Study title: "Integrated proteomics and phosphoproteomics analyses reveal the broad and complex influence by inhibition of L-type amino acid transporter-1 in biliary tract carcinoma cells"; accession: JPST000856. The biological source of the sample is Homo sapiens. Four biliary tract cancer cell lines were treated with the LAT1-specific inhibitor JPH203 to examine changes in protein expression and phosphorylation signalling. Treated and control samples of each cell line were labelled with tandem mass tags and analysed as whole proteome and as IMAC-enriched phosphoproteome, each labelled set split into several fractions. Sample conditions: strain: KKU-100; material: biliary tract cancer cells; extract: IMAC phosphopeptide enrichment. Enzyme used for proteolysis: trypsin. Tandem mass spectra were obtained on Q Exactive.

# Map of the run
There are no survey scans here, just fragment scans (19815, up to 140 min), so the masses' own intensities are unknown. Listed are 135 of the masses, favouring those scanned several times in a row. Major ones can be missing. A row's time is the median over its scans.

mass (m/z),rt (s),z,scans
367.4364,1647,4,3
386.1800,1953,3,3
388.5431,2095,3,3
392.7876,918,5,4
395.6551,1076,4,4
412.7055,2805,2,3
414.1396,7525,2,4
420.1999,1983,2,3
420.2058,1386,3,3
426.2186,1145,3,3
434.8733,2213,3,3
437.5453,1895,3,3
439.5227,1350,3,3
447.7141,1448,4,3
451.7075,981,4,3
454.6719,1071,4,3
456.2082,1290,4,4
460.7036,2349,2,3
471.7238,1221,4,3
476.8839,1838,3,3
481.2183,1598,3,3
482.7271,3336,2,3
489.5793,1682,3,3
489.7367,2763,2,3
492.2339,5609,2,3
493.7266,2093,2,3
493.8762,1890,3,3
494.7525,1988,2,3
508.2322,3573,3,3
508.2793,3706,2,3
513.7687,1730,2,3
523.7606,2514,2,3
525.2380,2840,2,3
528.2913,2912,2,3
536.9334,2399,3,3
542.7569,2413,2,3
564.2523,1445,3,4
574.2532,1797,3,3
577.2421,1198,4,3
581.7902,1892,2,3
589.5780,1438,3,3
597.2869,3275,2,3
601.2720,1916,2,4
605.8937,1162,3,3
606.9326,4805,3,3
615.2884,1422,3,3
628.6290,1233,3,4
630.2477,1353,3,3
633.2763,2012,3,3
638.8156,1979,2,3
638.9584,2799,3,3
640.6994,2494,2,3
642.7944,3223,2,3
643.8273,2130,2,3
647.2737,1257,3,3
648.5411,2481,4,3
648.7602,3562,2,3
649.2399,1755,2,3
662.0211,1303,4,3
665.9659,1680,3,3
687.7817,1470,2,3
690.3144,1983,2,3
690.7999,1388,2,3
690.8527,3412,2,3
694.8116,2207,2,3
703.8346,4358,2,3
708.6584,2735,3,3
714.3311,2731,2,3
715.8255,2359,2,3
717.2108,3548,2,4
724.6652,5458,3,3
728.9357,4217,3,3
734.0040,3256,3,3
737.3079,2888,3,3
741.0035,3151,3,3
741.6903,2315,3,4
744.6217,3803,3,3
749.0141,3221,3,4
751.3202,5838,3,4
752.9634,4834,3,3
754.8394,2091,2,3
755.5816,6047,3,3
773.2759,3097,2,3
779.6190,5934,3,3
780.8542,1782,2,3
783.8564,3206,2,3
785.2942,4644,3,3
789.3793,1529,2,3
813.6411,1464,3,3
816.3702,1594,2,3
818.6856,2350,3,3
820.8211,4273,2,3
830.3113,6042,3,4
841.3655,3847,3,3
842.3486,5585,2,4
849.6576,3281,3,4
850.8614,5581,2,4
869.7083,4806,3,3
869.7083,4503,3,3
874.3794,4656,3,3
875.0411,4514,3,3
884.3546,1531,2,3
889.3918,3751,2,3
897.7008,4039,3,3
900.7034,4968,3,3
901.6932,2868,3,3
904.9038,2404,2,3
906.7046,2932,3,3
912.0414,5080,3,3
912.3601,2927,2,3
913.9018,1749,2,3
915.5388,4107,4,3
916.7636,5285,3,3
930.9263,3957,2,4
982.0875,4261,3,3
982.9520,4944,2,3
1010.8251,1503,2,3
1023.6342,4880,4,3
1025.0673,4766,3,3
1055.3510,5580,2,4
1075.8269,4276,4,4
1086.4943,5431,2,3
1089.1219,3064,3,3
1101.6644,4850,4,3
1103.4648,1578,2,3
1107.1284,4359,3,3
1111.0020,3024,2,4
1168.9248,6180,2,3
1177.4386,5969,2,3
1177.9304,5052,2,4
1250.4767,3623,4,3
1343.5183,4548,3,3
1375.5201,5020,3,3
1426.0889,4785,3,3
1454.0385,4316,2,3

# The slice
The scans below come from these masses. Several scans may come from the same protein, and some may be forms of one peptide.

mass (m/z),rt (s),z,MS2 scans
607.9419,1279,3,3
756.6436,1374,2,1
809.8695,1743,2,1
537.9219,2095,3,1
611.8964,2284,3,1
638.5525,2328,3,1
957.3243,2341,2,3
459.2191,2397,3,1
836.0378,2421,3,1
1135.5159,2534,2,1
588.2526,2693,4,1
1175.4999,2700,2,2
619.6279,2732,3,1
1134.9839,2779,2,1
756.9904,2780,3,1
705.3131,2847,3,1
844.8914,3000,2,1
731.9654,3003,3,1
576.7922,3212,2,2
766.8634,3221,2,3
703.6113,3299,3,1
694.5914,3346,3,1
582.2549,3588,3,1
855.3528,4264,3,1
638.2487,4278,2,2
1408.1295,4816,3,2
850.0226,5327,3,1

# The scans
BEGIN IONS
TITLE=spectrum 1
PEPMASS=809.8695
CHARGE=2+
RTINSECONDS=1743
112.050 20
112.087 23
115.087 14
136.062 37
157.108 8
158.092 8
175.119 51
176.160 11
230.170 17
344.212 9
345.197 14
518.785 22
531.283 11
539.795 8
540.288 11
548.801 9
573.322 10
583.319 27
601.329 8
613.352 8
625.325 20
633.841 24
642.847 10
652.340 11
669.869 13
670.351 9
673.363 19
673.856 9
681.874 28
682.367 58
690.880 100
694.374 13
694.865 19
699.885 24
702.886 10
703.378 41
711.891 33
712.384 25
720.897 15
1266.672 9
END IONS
Peptide candidates:
#1 [TMT6plex]-DNRRS[Phospho]PS[Phospho]LER [90%]
From: Ribonuclease 3 (DROSHA, Q9NRR4)
Explained peaks:
175.119,y1
345.197,b1
157.108,y1-H2O
158.092,y1-NH3
583.319,y5-H3PO4
112.087,imm(R-NH3)
230.170,intact tag

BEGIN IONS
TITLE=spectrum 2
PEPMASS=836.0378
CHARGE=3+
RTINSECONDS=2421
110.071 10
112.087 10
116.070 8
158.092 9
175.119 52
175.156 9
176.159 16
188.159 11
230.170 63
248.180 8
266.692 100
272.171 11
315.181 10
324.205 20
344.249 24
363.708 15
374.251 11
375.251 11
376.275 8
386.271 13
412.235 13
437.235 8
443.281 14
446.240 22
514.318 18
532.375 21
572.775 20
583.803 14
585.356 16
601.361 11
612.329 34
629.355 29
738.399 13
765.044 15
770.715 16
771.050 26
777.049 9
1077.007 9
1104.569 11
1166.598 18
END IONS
Peptide candidates:
#1 [TMT6plex]-RENPPVEDS[Phospho]S[Phospho]DEDDK[TMT6plex]R [99%]
From: Dolichyl-diphosphooligosaccharide--protein glycosyltransferase subunit STT3B (STT3B, Q8TCJ2)
Explained peaks:
175.119,y1
532.375,y2
266.692,y2^2+
324.205,y3^2+
446.240,y5^2+
386.271,b1
629.355,b3
315.181,b3^2+
363.708,b4^2+
412.235,b5^2+
1166.598,b8
583.803,b8^2+
158.092,y1-NH3
437.235,y5-H2O^2+
612.329,b3-NH3
601.361,a3
112.087,imm(R-NH3)
230.170,intact tag

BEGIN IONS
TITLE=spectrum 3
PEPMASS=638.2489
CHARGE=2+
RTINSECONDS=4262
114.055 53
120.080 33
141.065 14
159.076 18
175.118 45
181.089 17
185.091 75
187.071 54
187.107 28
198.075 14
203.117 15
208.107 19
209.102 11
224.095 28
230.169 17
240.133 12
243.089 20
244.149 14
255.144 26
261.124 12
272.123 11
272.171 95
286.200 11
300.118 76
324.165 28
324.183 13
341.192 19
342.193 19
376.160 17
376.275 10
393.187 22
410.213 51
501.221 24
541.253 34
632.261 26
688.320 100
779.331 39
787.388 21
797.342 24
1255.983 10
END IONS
Peptide candidates:
#1 [Acetyl]-AADVFMC[Carbamidomethyl]S[Phospho]PR [99%]
From: MLX-interacting protein (MLXIP, Q9HAP2)
Explained peaks:
175.118,y1
272.171,y2
114.055,b1
185.091,b2
300.118,b3
255.144,y2-NH3
341.192,y3-H3PO4
501.221,y4-H3PO4
632.261,y5-H3PO4
779.331,y6-H3PO4
272.123,a3
159.076,internal-AD-CO
187.071,internal-AD
120.080,imm(F)

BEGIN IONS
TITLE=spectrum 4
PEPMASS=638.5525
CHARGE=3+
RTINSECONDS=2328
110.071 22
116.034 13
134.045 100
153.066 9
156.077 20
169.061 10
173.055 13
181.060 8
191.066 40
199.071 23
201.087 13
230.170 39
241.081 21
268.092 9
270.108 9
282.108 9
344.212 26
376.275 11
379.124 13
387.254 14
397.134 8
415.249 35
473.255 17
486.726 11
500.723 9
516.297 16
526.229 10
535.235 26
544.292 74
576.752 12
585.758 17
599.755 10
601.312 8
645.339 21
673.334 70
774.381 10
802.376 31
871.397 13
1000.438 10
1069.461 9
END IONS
Peptide candidates:
#1 [TMT6plex]-NAEEES[Phospho]ES[Phospho]EAEEGD [99%]
From: eIF5-mimic protein 2 (BZW1, Q7L1Q6)
Explained peaks:
134.045,y1
191.066,y2
344.212,b1
415.249,b2
544.292,b3
673.334,b4
802.376,b5
116.034,y1-H2O
173.055,y2-H2O
871.397,b6-H3PO4
1000.438,b7-H3PO4
387.254,a2
516.297,a3
645.339,a4
774.381,a5
201.087,internal-AE
230.170,intact tag

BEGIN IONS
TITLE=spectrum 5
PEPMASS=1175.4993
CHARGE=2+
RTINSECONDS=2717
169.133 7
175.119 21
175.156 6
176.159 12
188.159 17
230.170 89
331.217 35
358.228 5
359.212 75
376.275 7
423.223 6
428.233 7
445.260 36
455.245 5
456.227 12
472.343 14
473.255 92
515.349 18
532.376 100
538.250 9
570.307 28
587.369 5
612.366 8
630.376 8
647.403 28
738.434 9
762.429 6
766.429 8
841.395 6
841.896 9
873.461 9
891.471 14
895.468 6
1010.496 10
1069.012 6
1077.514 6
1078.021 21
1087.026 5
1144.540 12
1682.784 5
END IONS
Compared with scan 2, this peptide measures about 156.11 Da lighter. The peaks in common include scan 2's y1 and y2. Moved by the same mass: scan 2's b3 to 473.255 (b2 here), b8 to 1010.496 (b7 here).
Peptide candidates:
#1 [TMT6plex]-ENPPVEDS[Phospho]S[Phospho]DEDDK[TMT6plex]R [99%]
From: Dolichyl-diphosphooligosaccharide--protein glycosyltransferase subunit STT3B (STT3B, Q8TCJ2)
Explained peaks:
175.119,y1
532.376,y2
647.403,y3
762.429,y4
891.471,y5
359.212,b1
473.255,b2
570.307,b3
766.429,b5
895.468,b6
1010.496,b7
515.349,y2-NH3
630.376,y3-NH3
873.461,y5-H2O
455.245,b2-H2O
456.227,b2-NH3
331.217,a1
445.260,a2
738.434,a5
423.223,internal-PPVE
538.250,internal-PPVED
230.170,intact tag

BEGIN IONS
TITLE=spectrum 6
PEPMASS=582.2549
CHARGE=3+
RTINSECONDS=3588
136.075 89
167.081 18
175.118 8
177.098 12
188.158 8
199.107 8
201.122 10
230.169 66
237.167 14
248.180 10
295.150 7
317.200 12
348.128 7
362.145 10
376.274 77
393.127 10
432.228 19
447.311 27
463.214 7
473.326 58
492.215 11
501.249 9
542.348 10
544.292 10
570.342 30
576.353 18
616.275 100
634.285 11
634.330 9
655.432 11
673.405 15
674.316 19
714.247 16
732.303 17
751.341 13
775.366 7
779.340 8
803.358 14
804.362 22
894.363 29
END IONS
Peptide candidates:
#1 [TMT6plex]-SDS[Phospho]DYDLS[Phospho]PK[TMT6plex] [99%]
From: 3',5'-cyclic-AMP phosphodiesterase 4D (PDE4D, Q08499) (or a close relative)
Explained peaks:
376.274,y1
473.326,y2
237.167,y2^2+
317.200,b1
432.228,b2
714.247,b4
542.348,y3-H3PO4
655.432,y4-H3PO4
501.249,b3-H3PO4
616.275,b4-H3PO4
779.340,b5-H3PO4
894.363,b6-H3PO4
136.075,imm(Y)
230.169,intact tag

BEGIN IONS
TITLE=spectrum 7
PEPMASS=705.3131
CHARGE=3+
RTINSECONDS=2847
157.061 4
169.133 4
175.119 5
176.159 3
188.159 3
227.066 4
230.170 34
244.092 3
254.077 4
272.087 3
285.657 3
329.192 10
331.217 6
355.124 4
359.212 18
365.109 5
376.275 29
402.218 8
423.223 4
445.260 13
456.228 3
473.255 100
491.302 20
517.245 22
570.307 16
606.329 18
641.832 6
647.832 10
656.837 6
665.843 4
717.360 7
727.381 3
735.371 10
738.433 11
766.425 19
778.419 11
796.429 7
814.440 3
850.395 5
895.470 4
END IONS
Relative to scan 5, this peptide measures about 236.07 Da lighter. Recurring here: scan 5's b1, b2, b3, b5 and b6.
Peptide candidates:
#1 [TMT6plex]-ENPPVEDS[Phospho]SDEDDK[TMT6plex] [55%]
#2 [TMT6plex]-ENPPVEDSS[Phospho]DEDDK[TMT6plex] [40%]
These differ only in where the modification sits.
From: Dolichyl-diphosphooligosaccharide--protein glycosyltransferase subunit STT3B (STT3B, Q8TCJ2)
Explained peaks for the leading candidate:
376.275,y1
491.302,y2
606.329,y3
735.371,y4
850.395,y5
359.212,b1
473.255,b2
570.307,b3
766.425,b5
895.470,b6
717.360,y4-H2O
456.228,b2-NH3
331.217,a1
445.260,a2
738.433,a5
423.223,internal-PPVE
230.170,intact tag

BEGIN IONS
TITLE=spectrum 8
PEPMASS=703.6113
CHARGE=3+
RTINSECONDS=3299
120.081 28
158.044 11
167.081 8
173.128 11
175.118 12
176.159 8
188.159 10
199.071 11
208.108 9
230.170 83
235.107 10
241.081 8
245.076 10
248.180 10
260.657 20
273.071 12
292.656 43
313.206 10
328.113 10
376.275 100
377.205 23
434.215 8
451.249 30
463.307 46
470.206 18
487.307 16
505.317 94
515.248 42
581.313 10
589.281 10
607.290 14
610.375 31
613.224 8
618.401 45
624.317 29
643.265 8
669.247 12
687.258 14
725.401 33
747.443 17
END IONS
Peptide candidates:
#1 [TMT6plex]-M[Oxidation]S[Phospho]S[Phospho]PET[Phospho]DEEIEK[TMT6plex] [98%]
From: BRCA1-A complex subunit Abraxas 1 (ABRAXAS1, Q6UWZ7)
Explained peaks:
376.275,y1
505.317,y2
618.401,y3
747.443,y4
377.205,b1
487.307,y2-H2O
613.224,b3-H3PO4
230.170,intact tag

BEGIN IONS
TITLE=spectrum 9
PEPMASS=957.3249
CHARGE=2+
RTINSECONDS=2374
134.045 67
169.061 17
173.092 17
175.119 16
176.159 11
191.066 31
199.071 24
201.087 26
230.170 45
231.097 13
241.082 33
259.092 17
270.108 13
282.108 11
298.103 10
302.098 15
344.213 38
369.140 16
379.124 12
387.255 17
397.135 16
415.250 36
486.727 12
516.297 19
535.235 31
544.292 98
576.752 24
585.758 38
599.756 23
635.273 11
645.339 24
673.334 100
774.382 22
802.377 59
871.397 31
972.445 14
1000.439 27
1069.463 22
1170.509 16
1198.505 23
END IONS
Same neutral mass as scan 4, in a different charge state. Recurring here: that scan's b1, b2, b3, b4, b5, y1 and y2.
Peptide candidates:
#1 [TMT6plex]-NAEEES[Phospho]ES[Phospho]EAEEGD [99%]
From: eIF5-mimic protein 2 (BZW1, Q7L1Q6)
Explained peaks:
134.045,y1
191.066,y2
344.213,b1
415.250,b2
544.292,b3
673.334,b4
802.377,b5
302.098,y3-H2O
871.397,b6-H3PO4
1000.439,b7-H3PO4
387.255,a2
516.297,a3
645.339,a4
774.382,a5
173.092,internal-AE-CO
201.087,internal-AE
231.097,internal-EE-CO
241.082,internal-EE-H2O
259.092,internal-EE
230.170,intact tag

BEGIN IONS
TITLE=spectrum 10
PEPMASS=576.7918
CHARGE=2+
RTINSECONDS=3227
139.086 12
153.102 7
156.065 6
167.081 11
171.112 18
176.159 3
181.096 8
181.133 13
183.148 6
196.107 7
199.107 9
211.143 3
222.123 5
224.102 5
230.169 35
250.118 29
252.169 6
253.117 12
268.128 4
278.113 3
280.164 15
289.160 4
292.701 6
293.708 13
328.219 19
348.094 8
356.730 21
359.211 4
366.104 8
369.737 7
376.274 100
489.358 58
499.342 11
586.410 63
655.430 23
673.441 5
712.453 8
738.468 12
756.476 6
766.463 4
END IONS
Peptide candidates: no reliable match

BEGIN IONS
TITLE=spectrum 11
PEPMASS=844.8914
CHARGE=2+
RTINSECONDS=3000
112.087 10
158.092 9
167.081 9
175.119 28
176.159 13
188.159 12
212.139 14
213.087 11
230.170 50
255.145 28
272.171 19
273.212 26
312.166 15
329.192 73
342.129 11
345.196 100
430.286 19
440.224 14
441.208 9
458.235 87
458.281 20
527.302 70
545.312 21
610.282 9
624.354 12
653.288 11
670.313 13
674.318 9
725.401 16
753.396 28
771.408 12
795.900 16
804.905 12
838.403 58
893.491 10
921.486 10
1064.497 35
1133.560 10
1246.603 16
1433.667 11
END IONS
Peptide candidates:
#1 [TMT6plex]-DLS[Phospho]PEPAPDEGPR [99%]
From: Bromo adjacent homology domain-containing 1 protein (BAHD1, Q8TBE0)
Explained peaks:
175.119,y1
272.171,y2
329.192,y3
458.235,y4
670.313,y6
838.403,y8
1064.497,y10
345.196,b1
458.281,b2
158.092,y1-NH3
255.145,y2-NH3
312.166,y3-NH3
440.224,y4-H2O
441.208,y4-NH3
653.288,y6-NH3
1246.603,y12-H3PO4
527.302,b3-H3PO4
624.354,b4-H3PO4
753.396,b5-H3PO4
921.486,b7-H3PO4
1133.560,b9-H3PO4
430.286,a2
795.900,precursor-H3PO4^2+
213.087,internal-PD
342.129,internal-PDE
112.087,imm(R-NH3)
230.170,intact tag

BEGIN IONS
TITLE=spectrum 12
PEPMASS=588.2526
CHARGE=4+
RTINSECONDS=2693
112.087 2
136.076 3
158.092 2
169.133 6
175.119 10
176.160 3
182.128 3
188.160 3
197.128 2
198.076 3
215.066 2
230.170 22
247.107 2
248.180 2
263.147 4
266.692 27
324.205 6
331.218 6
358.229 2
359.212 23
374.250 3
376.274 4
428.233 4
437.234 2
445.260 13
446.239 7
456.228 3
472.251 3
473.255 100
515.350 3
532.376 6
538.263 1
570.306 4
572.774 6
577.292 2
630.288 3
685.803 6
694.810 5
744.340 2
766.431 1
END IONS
Same neutral mass as scan 5, at another charge and at about the same time. Recurring here: that scan's b1, b2, b3, b5, y1 and y2.
Peptide candidates:
#1 [TMT6plex]-ENPPVEDS[Phospho]S[Phospho]DEDDK[TMT6plex]R [99%]
From: Dolichyl-diphosphooligosaccharide--protein glycosyltransferase subunit STT3B (STT3B, Q8TCJ2)
Explained peaks:
175.119,y1
532.376,y2
266.692,y2^2+
324.205,y3^2+
446.239,y5^2+
359.212,b1
473.255,b2
570.306,b3
766.431,b5
158.092,y1-NH3
515.350,y2-NH3
437.234,y5-H2O^2+
538.263,y7-H3PO4^2+
456.228,b2-NH3
331.218,a1
445.260,a2
169.133,internal-PV-CO
197.128,internal-PV
112.087,imm(R-NH3)
230.170,intact tag

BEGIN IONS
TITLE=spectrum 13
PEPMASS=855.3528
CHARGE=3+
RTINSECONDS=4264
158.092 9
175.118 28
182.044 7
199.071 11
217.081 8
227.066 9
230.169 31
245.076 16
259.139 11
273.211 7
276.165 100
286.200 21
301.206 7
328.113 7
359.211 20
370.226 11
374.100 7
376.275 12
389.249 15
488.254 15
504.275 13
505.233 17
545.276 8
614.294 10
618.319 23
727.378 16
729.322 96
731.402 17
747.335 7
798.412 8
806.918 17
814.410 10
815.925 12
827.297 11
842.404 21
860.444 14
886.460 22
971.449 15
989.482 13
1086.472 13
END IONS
Peptide candidates:
#1 [TMT6plex]-EEGS[Phospho]DIEDEDM[Oxidation]EELLNDTR [99%]
From: ATP-dependent RNA helicase DDX55 (DDX55, Q8NHQ9)
Explained peaks:
175.118,y1
276.165,y2
505.233,y4
618.319,y5
731.402,y6
860.444,y7
989.482,y8
359.211,b1
488.254,b2
545.276,b3
827.297,b5
158.092,y1-NH3
259.139,y2-NH3
614.294,b4-H3PO4
729.322,b5-H3PO4
842.404,b6-H3PO4
971.449,b7-H3PO4
1086.472,b8-H3PO4
199.071,internal-DT-H2O
217.081,internal-DT
227.066,internal-ED-H2O
245.076,internal-ED
230.169,intact tag

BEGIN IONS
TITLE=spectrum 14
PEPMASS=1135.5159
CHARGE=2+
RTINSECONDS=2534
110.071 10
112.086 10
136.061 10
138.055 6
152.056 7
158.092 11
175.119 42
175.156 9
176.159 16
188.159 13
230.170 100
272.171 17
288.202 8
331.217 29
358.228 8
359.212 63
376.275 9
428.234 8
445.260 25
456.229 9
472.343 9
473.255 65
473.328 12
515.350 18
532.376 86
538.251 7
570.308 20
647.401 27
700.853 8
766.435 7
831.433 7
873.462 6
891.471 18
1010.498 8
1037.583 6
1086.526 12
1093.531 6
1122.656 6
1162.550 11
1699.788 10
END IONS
Against scan 12, this peptide measures about 79.96 Da lighter. Recurring here: that scan's b1, b2, b3, b5, y1 and y2.
Peptide candidates:
#1 [TMT6plex]-ENPPVEDS[Phospho]SDEDDK[TMT6plex]R [95%]
From: Dolichyl-diphosphooligosaccharide--protein glycosyltransferase subunit STT3B (STT3B, Q8TCJ2)
Explained peaks:
175.119,y1
532.376,y2
647.401,y3
891.471,y5
1093.531,y7
359.212,b1
473.255,b2
570.308,b3
766.435,b5
1010.498,b7
158.092,y1-NH3
515.350,y2-NH3
873.462,y5-H2O
1162.550,y8-H3PO4
1699.788,y13-H3PO4
456.229,b2-NH3
331.217,a1
445.260,a2
1086.526,precursor-H3PO4^2+
538.251,internal-PPVED
112.086,imm(R-NH3)
230.170,intact tag

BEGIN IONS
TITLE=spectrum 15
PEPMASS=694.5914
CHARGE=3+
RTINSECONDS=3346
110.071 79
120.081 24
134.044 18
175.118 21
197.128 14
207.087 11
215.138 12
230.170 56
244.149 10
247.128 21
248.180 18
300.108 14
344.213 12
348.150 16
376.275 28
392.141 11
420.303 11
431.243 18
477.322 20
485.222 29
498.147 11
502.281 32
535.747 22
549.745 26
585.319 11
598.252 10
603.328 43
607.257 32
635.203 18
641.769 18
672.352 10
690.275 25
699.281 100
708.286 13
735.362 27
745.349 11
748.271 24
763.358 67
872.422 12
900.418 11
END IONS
Peptide candidates:
#1 [TMT6plex]-NSATC[Carbamidomethyl]HS[Phospho]EDS[Phospho]DLEID [99%]
From: Phosducin-like protein (PDCL, Q13371)
Explained peaks:
134.044,y1
247.128,y2
344.213,b1
431.243,b2
502.281,b3
603.328,b4
763.358,b5
900.418,b6
585.319,b4-H2O
745.349,b5-H2O
485.222,b7-H3PO4^2+
549.745,b8-H3PO4^2+
607.257,b9-H3PO4^2+
748.271,b11-H3PO4^2+
735.362,a5
872.422,a6
110.071,imm(H)
230.170,intact tag

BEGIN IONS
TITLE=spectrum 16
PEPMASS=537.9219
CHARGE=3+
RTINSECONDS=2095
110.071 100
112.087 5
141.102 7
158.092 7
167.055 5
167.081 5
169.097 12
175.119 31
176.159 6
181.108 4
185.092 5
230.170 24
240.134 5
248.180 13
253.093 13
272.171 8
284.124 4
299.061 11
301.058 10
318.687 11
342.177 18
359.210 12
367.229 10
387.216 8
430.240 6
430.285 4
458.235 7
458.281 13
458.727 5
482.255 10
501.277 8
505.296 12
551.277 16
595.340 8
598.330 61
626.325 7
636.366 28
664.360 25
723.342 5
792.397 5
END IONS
Peptide candidates:
#1 [TMT6plex]-HDS[Phospho]LHDPAAPSR [99%]
From: Ankyrin repeat and SAM domain-containing protein 1A (ANKS1A, Q92625)
Explained peaks:
175.119,y1
430.240,y4
501.277,y5
598.330,y6
367.229,b1
482.255,b2
158.092,y1-NH3
342.177,y3-NH3
551.277,b3-H3PO4
664.360,b4-H3PO4
458.727,b6-H3PO4^2+
141.102,internal-PA-CO
167.081,internal-PS-H2O
169.097,internal-PA
185.092,internal-PS
240.134,internal-PAA
253.093,internal-HD
284.124,internal-DPA
110.071,imm(H)
112.087,imm(R-NH3)
230.170,intact tag

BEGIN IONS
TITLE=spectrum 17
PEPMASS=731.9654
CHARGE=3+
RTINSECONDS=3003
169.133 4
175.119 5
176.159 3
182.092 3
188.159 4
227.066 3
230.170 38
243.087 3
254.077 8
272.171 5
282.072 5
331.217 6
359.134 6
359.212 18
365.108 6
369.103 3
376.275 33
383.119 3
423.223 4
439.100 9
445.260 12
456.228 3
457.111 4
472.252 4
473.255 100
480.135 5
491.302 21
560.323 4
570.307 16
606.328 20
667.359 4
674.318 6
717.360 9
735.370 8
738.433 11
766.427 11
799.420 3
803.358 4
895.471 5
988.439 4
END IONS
Relative to scan 14, the neutral mass is about 76.14 Da lighter. Recurring here: that scan's b1, b2, b3 and b5.
Peptide candidates:
#1 [TMT6plex]-ENPPVEDS[Phospho]S[Phospho]DEDDK[TMT6plex] [99%]
From: Dolichyl-diphosphooligosaccharide--protein glycosyltransferase subunit STT3B (STT3B, Q8TCJ2)
Explained peaks:
376.275,y1
491.302,y2
606.328,y3
735.370,y4
359.212,b1
473.255,b2
570.307,b3
667.359,b4
766.427,b5
895.471,b6
717.360,y4-H2O
456.228,b2-NH3
331.217,a1
445.260,a2
738.433,a5
423.223,internal-PPVE
230.170,intact tag

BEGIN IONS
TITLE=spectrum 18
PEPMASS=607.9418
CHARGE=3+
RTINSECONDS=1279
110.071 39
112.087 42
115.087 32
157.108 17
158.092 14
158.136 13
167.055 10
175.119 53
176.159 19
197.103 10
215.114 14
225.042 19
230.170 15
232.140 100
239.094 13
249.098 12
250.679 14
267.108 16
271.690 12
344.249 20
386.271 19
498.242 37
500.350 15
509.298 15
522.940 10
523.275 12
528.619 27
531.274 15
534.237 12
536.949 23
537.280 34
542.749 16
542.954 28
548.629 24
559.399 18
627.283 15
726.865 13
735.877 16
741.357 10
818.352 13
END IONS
Peptide candidates: no peptide assigned

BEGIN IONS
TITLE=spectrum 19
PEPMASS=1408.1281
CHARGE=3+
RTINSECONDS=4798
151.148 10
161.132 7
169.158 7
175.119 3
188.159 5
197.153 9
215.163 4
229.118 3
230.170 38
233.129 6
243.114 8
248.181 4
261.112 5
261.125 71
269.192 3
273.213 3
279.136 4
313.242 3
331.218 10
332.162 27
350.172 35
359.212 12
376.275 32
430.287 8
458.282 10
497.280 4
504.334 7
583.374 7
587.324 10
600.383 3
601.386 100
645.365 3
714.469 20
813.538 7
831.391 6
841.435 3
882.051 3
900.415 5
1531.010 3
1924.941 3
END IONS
Peptide candidates: no peptide assigned

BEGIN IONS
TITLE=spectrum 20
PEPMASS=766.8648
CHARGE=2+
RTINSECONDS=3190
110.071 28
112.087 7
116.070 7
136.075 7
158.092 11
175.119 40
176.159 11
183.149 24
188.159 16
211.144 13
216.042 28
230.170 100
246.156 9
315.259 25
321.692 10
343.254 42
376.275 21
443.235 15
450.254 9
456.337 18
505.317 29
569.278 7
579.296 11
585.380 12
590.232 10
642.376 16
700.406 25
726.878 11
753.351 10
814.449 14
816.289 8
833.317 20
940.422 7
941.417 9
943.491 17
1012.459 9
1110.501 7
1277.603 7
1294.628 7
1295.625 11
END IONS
Peptide candidates:
#1 [TMT6plex]-LIEDNEY[Phospho]TAR [95%]
From: Proto-oncogene tyrosine-protein kinase Src (SRC, P12931) (or a close relative)
Explained peaks:
175.119,y1
246.156,y2
590.232,y4
833.317,y6
343.254,b1
456.337,b2
585.380,b3
700.406,b4
814.449,b5
943.491,b6
158.092,y1-NH3
816.289,y6-NH3
315.259,a1
112.087,imm(R-NH3)
136.075,imm(Y)
216.042,imm(Y(ph))
230.170,intact tag

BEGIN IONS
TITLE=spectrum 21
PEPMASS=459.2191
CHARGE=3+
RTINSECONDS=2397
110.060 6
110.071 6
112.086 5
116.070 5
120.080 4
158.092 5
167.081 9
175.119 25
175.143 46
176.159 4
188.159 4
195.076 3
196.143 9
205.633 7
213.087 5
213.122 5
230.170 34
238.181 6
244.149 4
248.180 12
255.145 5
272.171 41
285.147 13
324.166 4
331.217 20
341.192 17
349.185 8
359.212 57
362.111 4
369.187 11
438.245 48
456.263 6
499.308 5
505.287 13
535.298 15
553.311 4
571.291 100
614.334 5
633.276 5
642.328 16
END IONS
Peptide candidates:
#1 [TMT6plex]-EPDATPPS[Phospho]PR [99%]
From: DNA excision repair protein ERCC-5 (ERCC5, P28715)
Explained peaks:
175.119,y1
272.171,y2
633.276,y5
359.212,b1
456.263,b2
571.291,b3
642.328,b4
158.092,y1-NH3
255.145,y2-NH3
341.192,y3-H3PO4
438.245,y4-H3PO4
535.298,y5-H3PO4
331.217,a1
614.334,a4
213.087,internal-PD
362.111,internal-PPS[Phospho]
112.086,imm(R-NH3)
230.170,intact tag

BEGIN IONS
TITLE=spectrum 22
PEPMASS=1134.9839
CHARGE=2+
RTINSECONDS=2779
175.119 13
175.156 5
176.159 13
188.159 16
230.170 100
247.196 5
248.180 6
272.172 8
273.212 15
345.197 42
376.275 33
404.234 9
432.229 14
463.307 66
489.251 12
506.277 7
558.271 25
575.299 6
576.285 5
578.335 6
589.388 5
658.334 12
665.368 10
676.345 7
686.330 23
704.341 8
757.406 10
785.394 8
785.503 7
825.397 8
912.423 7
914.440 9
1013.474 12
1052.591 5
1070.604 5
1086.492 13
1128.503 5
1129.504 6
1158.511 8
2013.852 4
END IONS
Peptide candidates:
#1 [TMT6plex]-DSGS[Phospho]QVEEDTSC[Carbamidomethyl]SDSK[TMT6plex] [99%]
From: 3',5'-cyclic-AMP phosphodiesterase 4D (PDE4D, Q08499)
Explained peaks:
376.275,y1
463.307,y2
578.335,y3
665.368,y4
825.397,y5
912.423,y6
1013.474,y7
1128.503,y8
345.197,b1
432.229,b2
489.251,b3
558.271,b4-H3PO4
686.330,b5-H3PO4
785.394,b6-H3PO4
914.440,b7-H3PO4
1158.511,b9-H3PO4
404.234,a2
230.170,intact tag
1129.504,y8 isotope

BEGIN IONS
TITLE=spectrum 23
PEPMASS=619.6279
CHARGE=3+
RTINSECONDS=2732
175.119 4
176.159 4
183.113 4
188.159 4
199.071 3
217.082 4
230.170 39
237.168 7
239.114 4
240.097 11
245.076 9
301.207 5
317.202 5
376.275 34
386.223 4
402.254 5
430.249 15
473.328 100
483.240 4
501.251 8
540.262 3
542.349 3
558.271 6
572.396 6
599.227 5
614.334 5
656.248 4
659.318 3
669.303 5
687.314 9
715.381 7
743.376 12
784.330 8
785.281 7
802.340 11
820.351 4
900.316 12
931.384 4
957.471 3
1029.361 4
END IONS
Peptide candidates:
#1 [TMT6plex]-SS[Phospho]DGEDEQQVPK[TMT6plex] [95%]
From: Nuclear factor interleukin-3-regulated protein (NFIL3, Q16649)
Explained peaks:
376.275,y1
473.328,y2
237.168,y2^2+
572.396,y3
317.202,b1
599.227,b3
656.248,b4
900.316,b6
1029.361,b7
386.223,b2-H3PO4
501.251,b3-H3PO4
558.271,b4-H3PO4
687.314,b5-H3PO4
802.340,b6-H3PO4
931.384,b7-H3PO4
217.082,internal-ED-CO
245.076,internal-ED
230.170,intact tag

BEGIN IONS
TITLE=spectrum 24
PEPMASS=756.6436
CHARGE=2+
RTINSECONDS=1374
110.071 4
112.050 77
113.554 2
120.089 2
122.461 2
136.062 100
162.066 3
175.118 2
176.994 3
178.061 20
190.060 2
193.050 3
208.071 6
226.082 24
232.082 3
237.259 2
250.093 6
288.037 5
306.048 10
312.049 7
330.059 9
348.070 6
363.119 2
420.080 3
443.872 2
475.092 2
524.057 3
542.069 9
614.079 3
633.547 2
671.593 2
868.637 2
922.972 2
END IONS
Peptide candidates: no reliable match

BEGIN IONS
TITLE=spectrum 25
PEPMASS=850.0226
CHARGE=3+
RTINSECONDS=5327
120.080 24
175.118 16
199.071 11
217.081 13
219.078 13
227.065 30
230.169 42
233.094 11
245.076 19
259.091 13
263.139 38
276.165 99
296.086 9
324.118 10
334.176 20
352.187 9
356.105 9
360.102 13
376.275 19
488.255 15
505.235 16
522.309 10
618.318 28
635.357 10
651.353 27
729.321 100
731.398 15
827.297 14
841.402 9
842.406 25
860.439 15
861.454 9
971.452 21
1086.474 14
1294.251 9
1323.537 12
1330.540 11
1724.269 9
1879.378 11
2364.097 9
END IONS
Relative to scan 13, the neutral mass is about 15.99 Da lighter. Shared peaks include scan 13's b2, b5, y1, y2, y4, y5, y6 and y7.
Peptide candidates:
#1 [TMT6plex]-EEGS[Phospho]DIEDEDMEELLNDTR [99%]
From: ATP-dependent RNA helicase DDX55 (DDX55, Q8NHQ9)
Explained peaks:
175.118,y1
276.165,y2
505.235,y4
618.318,y5
731.398,y6
860.439,y7
488.255,b2
827.297,b5
729.321,b5-H3PO4
842.406,b6-H3PO4
971.452,b7-H3PO4
1086.474,b8-H3PO4
1330.540,b10-H3PO4
199.071,internal-DT-H2O
217.081,internal-DT
227.065,internal-ED-H2O
245.076,internal-ED
259.091,internal-EE
360.102,internal-DED
230.169,intact tag

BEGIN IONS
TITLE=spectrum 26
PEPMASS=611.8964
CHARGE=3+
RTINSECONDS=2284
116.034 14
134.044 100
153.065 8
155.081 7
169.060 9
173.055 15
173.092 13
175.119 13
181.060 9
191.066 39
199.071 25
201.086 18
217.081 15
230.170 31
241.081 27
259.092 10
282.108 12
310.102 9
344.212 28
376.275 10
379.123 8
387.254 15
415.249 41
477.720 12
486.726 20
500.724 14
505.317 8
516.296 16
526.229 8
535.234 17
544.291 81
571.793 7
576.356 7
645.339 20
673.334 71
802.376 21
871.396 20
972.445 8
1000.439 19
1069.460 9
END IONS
Relative to scan 9, the neutral mass is about 79.97 Da lighter. The peaks in common include scan 9's b1, b2, b3, b4, b5, y1 and y2.
Peptide candidates:
#1 [TMT6plex]-NAEEES[Phospho]ESEAEEGD [95%]
From: eIF5-mimic protein 2 (BZW1, Q7L1Q6)
Explained peaks:
134.044,y1
191.066,y2
344.212,b1
415.249,b2
544.291,b3
673.334,b4
802.376,b5
116.034,y1-H2O
173.055,y2-H2O
871.396,b6-H3PO4
1000.439,b7-H3PO4
387.254,a2
516.296,a3
645.339,a4
173.092,internal-AE-CO
199.071,internal-ES-H2O
201.086,internal-AE
217.081,internal-ES
241.081,internal-EE-H2O
259.092,internal-EE
230.170,intact tag

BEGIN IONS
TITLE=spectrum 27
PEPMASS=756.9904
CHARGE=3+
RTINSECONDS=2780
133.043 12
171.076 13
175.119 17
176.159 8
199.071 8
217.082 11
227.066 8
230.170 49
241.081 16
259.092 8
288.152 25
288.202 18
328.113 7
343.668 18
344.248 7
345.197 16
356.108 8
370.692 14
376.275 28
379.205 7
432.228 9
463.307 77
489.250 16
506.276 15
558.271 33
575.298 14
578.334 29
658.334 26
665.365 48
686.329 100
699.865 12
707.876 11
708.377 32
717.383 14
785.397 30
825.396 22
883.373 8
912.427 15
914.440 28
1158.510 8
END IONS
Same neutral mass as scan 22, in a different charge state and at about the same time. Shared peaks include that scan's b2, b3, y1, y2, y3, y4, y5 and y6.
Peptide candidates:
#1 [TMT6plex]-DSGS[Phospho]QVEEDTSC[Carbamidomethyl]SDSK[TMT6plex] [99%]
From: 3',5'-cyclic-AMP phosphodiesterase 4D (PDE4D, Q08499)
Explained peaks:
376.275,y1
463.307,y2
578.334,y3
665.365,y4
825.396,y5
912.427,y6
345.197,b1
432.228,b2
489.250,b3
883.373,b6
558.271,b4-H3PO4
686.329,b5-H3PO4
785.397,b6-H3PO4
914.440,b7-H3PO4
1158.510,b9-H3PO4
199.071,internal-DT-H2O
217.082,internal-DT
241.081,internal-EE-H2O
259.092,internal-EE
133.043,imm(C(cam))
230.170,intact tag

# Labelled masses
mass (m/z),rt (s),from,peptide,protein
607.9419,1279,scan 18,unassigned,-
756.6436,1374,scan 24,unassigned,-
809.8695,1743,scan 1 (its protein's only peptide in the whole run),[TMT6plex]-DNRRS[Phospho]PS[Phospho]LER,DROSHA (rests on one peptide)
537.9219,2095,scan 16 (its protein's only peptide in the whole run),[TMT6plex]-HDS[Phospho]LHDPAAPSR,ANKS1A (rests on one peptide)
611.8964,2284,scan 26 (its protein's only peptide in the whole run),[TMT6plex]-NAEEES[Phospho]ESEAEEGD,BZW1 (rests on one peptide)
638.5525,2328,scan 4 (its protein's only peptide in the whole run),[TMT6plex]-NAEEES[Phospho]ES[Phospho]EAEEGD,BZW1 (rests on one peptide)
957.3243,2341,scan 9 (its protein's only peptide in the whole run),[TMT6plex]-NAEEES[Phospho]ES[Phospho]EAEEGD,BZW1 (rests on one peptide)
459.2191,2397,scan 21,[TMT6plex]-EPDATPPS[Phospho]PR,ERCC5
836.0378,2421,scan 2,[TMT6plex]-RENPPVEDS[Phospho]S[Phospho]DEDDK[TMT6plex]R,STT3B
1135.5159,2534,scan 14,[TMT6plex]-ENPPVEDS[Phospho]SDEDDK[TMT6plex]R,STT3B
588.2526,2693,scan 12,[TMT6plex]-ENPPVEDS[Phospho]S[Phospho]DEDDK[TMT6plex]R,STT3B
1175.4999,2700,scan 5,[TMT6plex]-ENPPVEDS[Phospho]S[Phospho]DEDDK[TMT6plex]R,STT3B
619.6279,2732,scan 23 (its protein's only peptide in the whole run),[TMT6plex]-SS[Phospho]DGEDEQQVPK[TMT6plex],NFIL3 (rests on one peptide)
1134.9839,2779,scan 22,[TMT6plex]-DSGS[Phospho]QVEEDTSC[Carbamidomethyl]SDSK[TMT6plex],PDE4D
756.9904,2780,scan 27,[TMT6plex]-DSGS[Phospho]QVEEDTSC[Carbamidomethyl]SDSK[TMT6plex],PDE4D
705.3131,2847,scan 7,[TMT6plex]-ENPPVEDS[Phospho]SDEDDK[TMT6plex] (site uncertain),STT3B
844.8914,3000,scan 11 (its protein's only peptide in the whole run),[TMT6plex]-DLS[Phospho]PEPAPDEGPR,BAHD1 (rests on one peptide)
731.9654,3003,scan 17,[TMT6plex]-ENPPVEDS[Phospho]S[Phospho]DEDDK[TMT6plex],STT3B
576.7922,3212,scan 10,unassigned,-
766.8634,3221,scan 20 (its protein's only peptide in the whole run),[TMT6plex]-LIEDNEY[Phospho]TAR,SRC (or a close relative) (rests on one peptide)
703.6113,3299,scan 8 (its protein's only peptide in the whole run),[TMT6plex]-M[Oxidation]S[Phospho]S[Phospho]PET[Phospho]DEEIEK[TMT6plex],ABRAXAS1 (rests on one peptide)
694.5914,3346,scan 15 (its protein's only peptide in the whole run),[TMT6plex]-NSATC[Carbamidomethyl]HS[Phospho]EDS[Phospho]DLEID,PDCL (rests on one peptide)
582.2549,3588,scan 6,[TMT6plex]-SDS[Phospho]DYDLS[Phospho]PK[TMT6plex],PDE4D (or a close relative)
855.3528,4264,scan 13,[TMT6plex]-EEGS[Phospho]DIEDEDM[Oxidation]EELLNDTR,DDX55
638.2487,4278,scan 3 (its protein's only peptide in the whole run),[Acetyl]-AADVFMC[Carbamidomethyl]S[Phospho]PR,MLXIP (rests on one peptide)
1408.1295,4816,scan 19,unassigned,-
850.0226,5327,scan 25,[TMT6plex]-EEGS[Phospho]DIEDEDMEELLNDTR,DDX55

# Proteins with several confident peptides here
- Scans 2, 5, 7, 12, 14 and 17: 3 peptides of Dolichyl-diphosphooligosaccharide--protein glycosyltransferase subunit STT3B (STT3B, Q8TCJ2). These scans cover residues 490-505 of its 826 residues.
- Scans 6, 22 and 27: 2 peptides of 3',5'-cyclic-AMP phosphodiesterase 4D (PDE4D, Q08499). These scans cover residues 195-204 and 751-766 of its 809 residues. 1 of the peptides could also come from a close relative.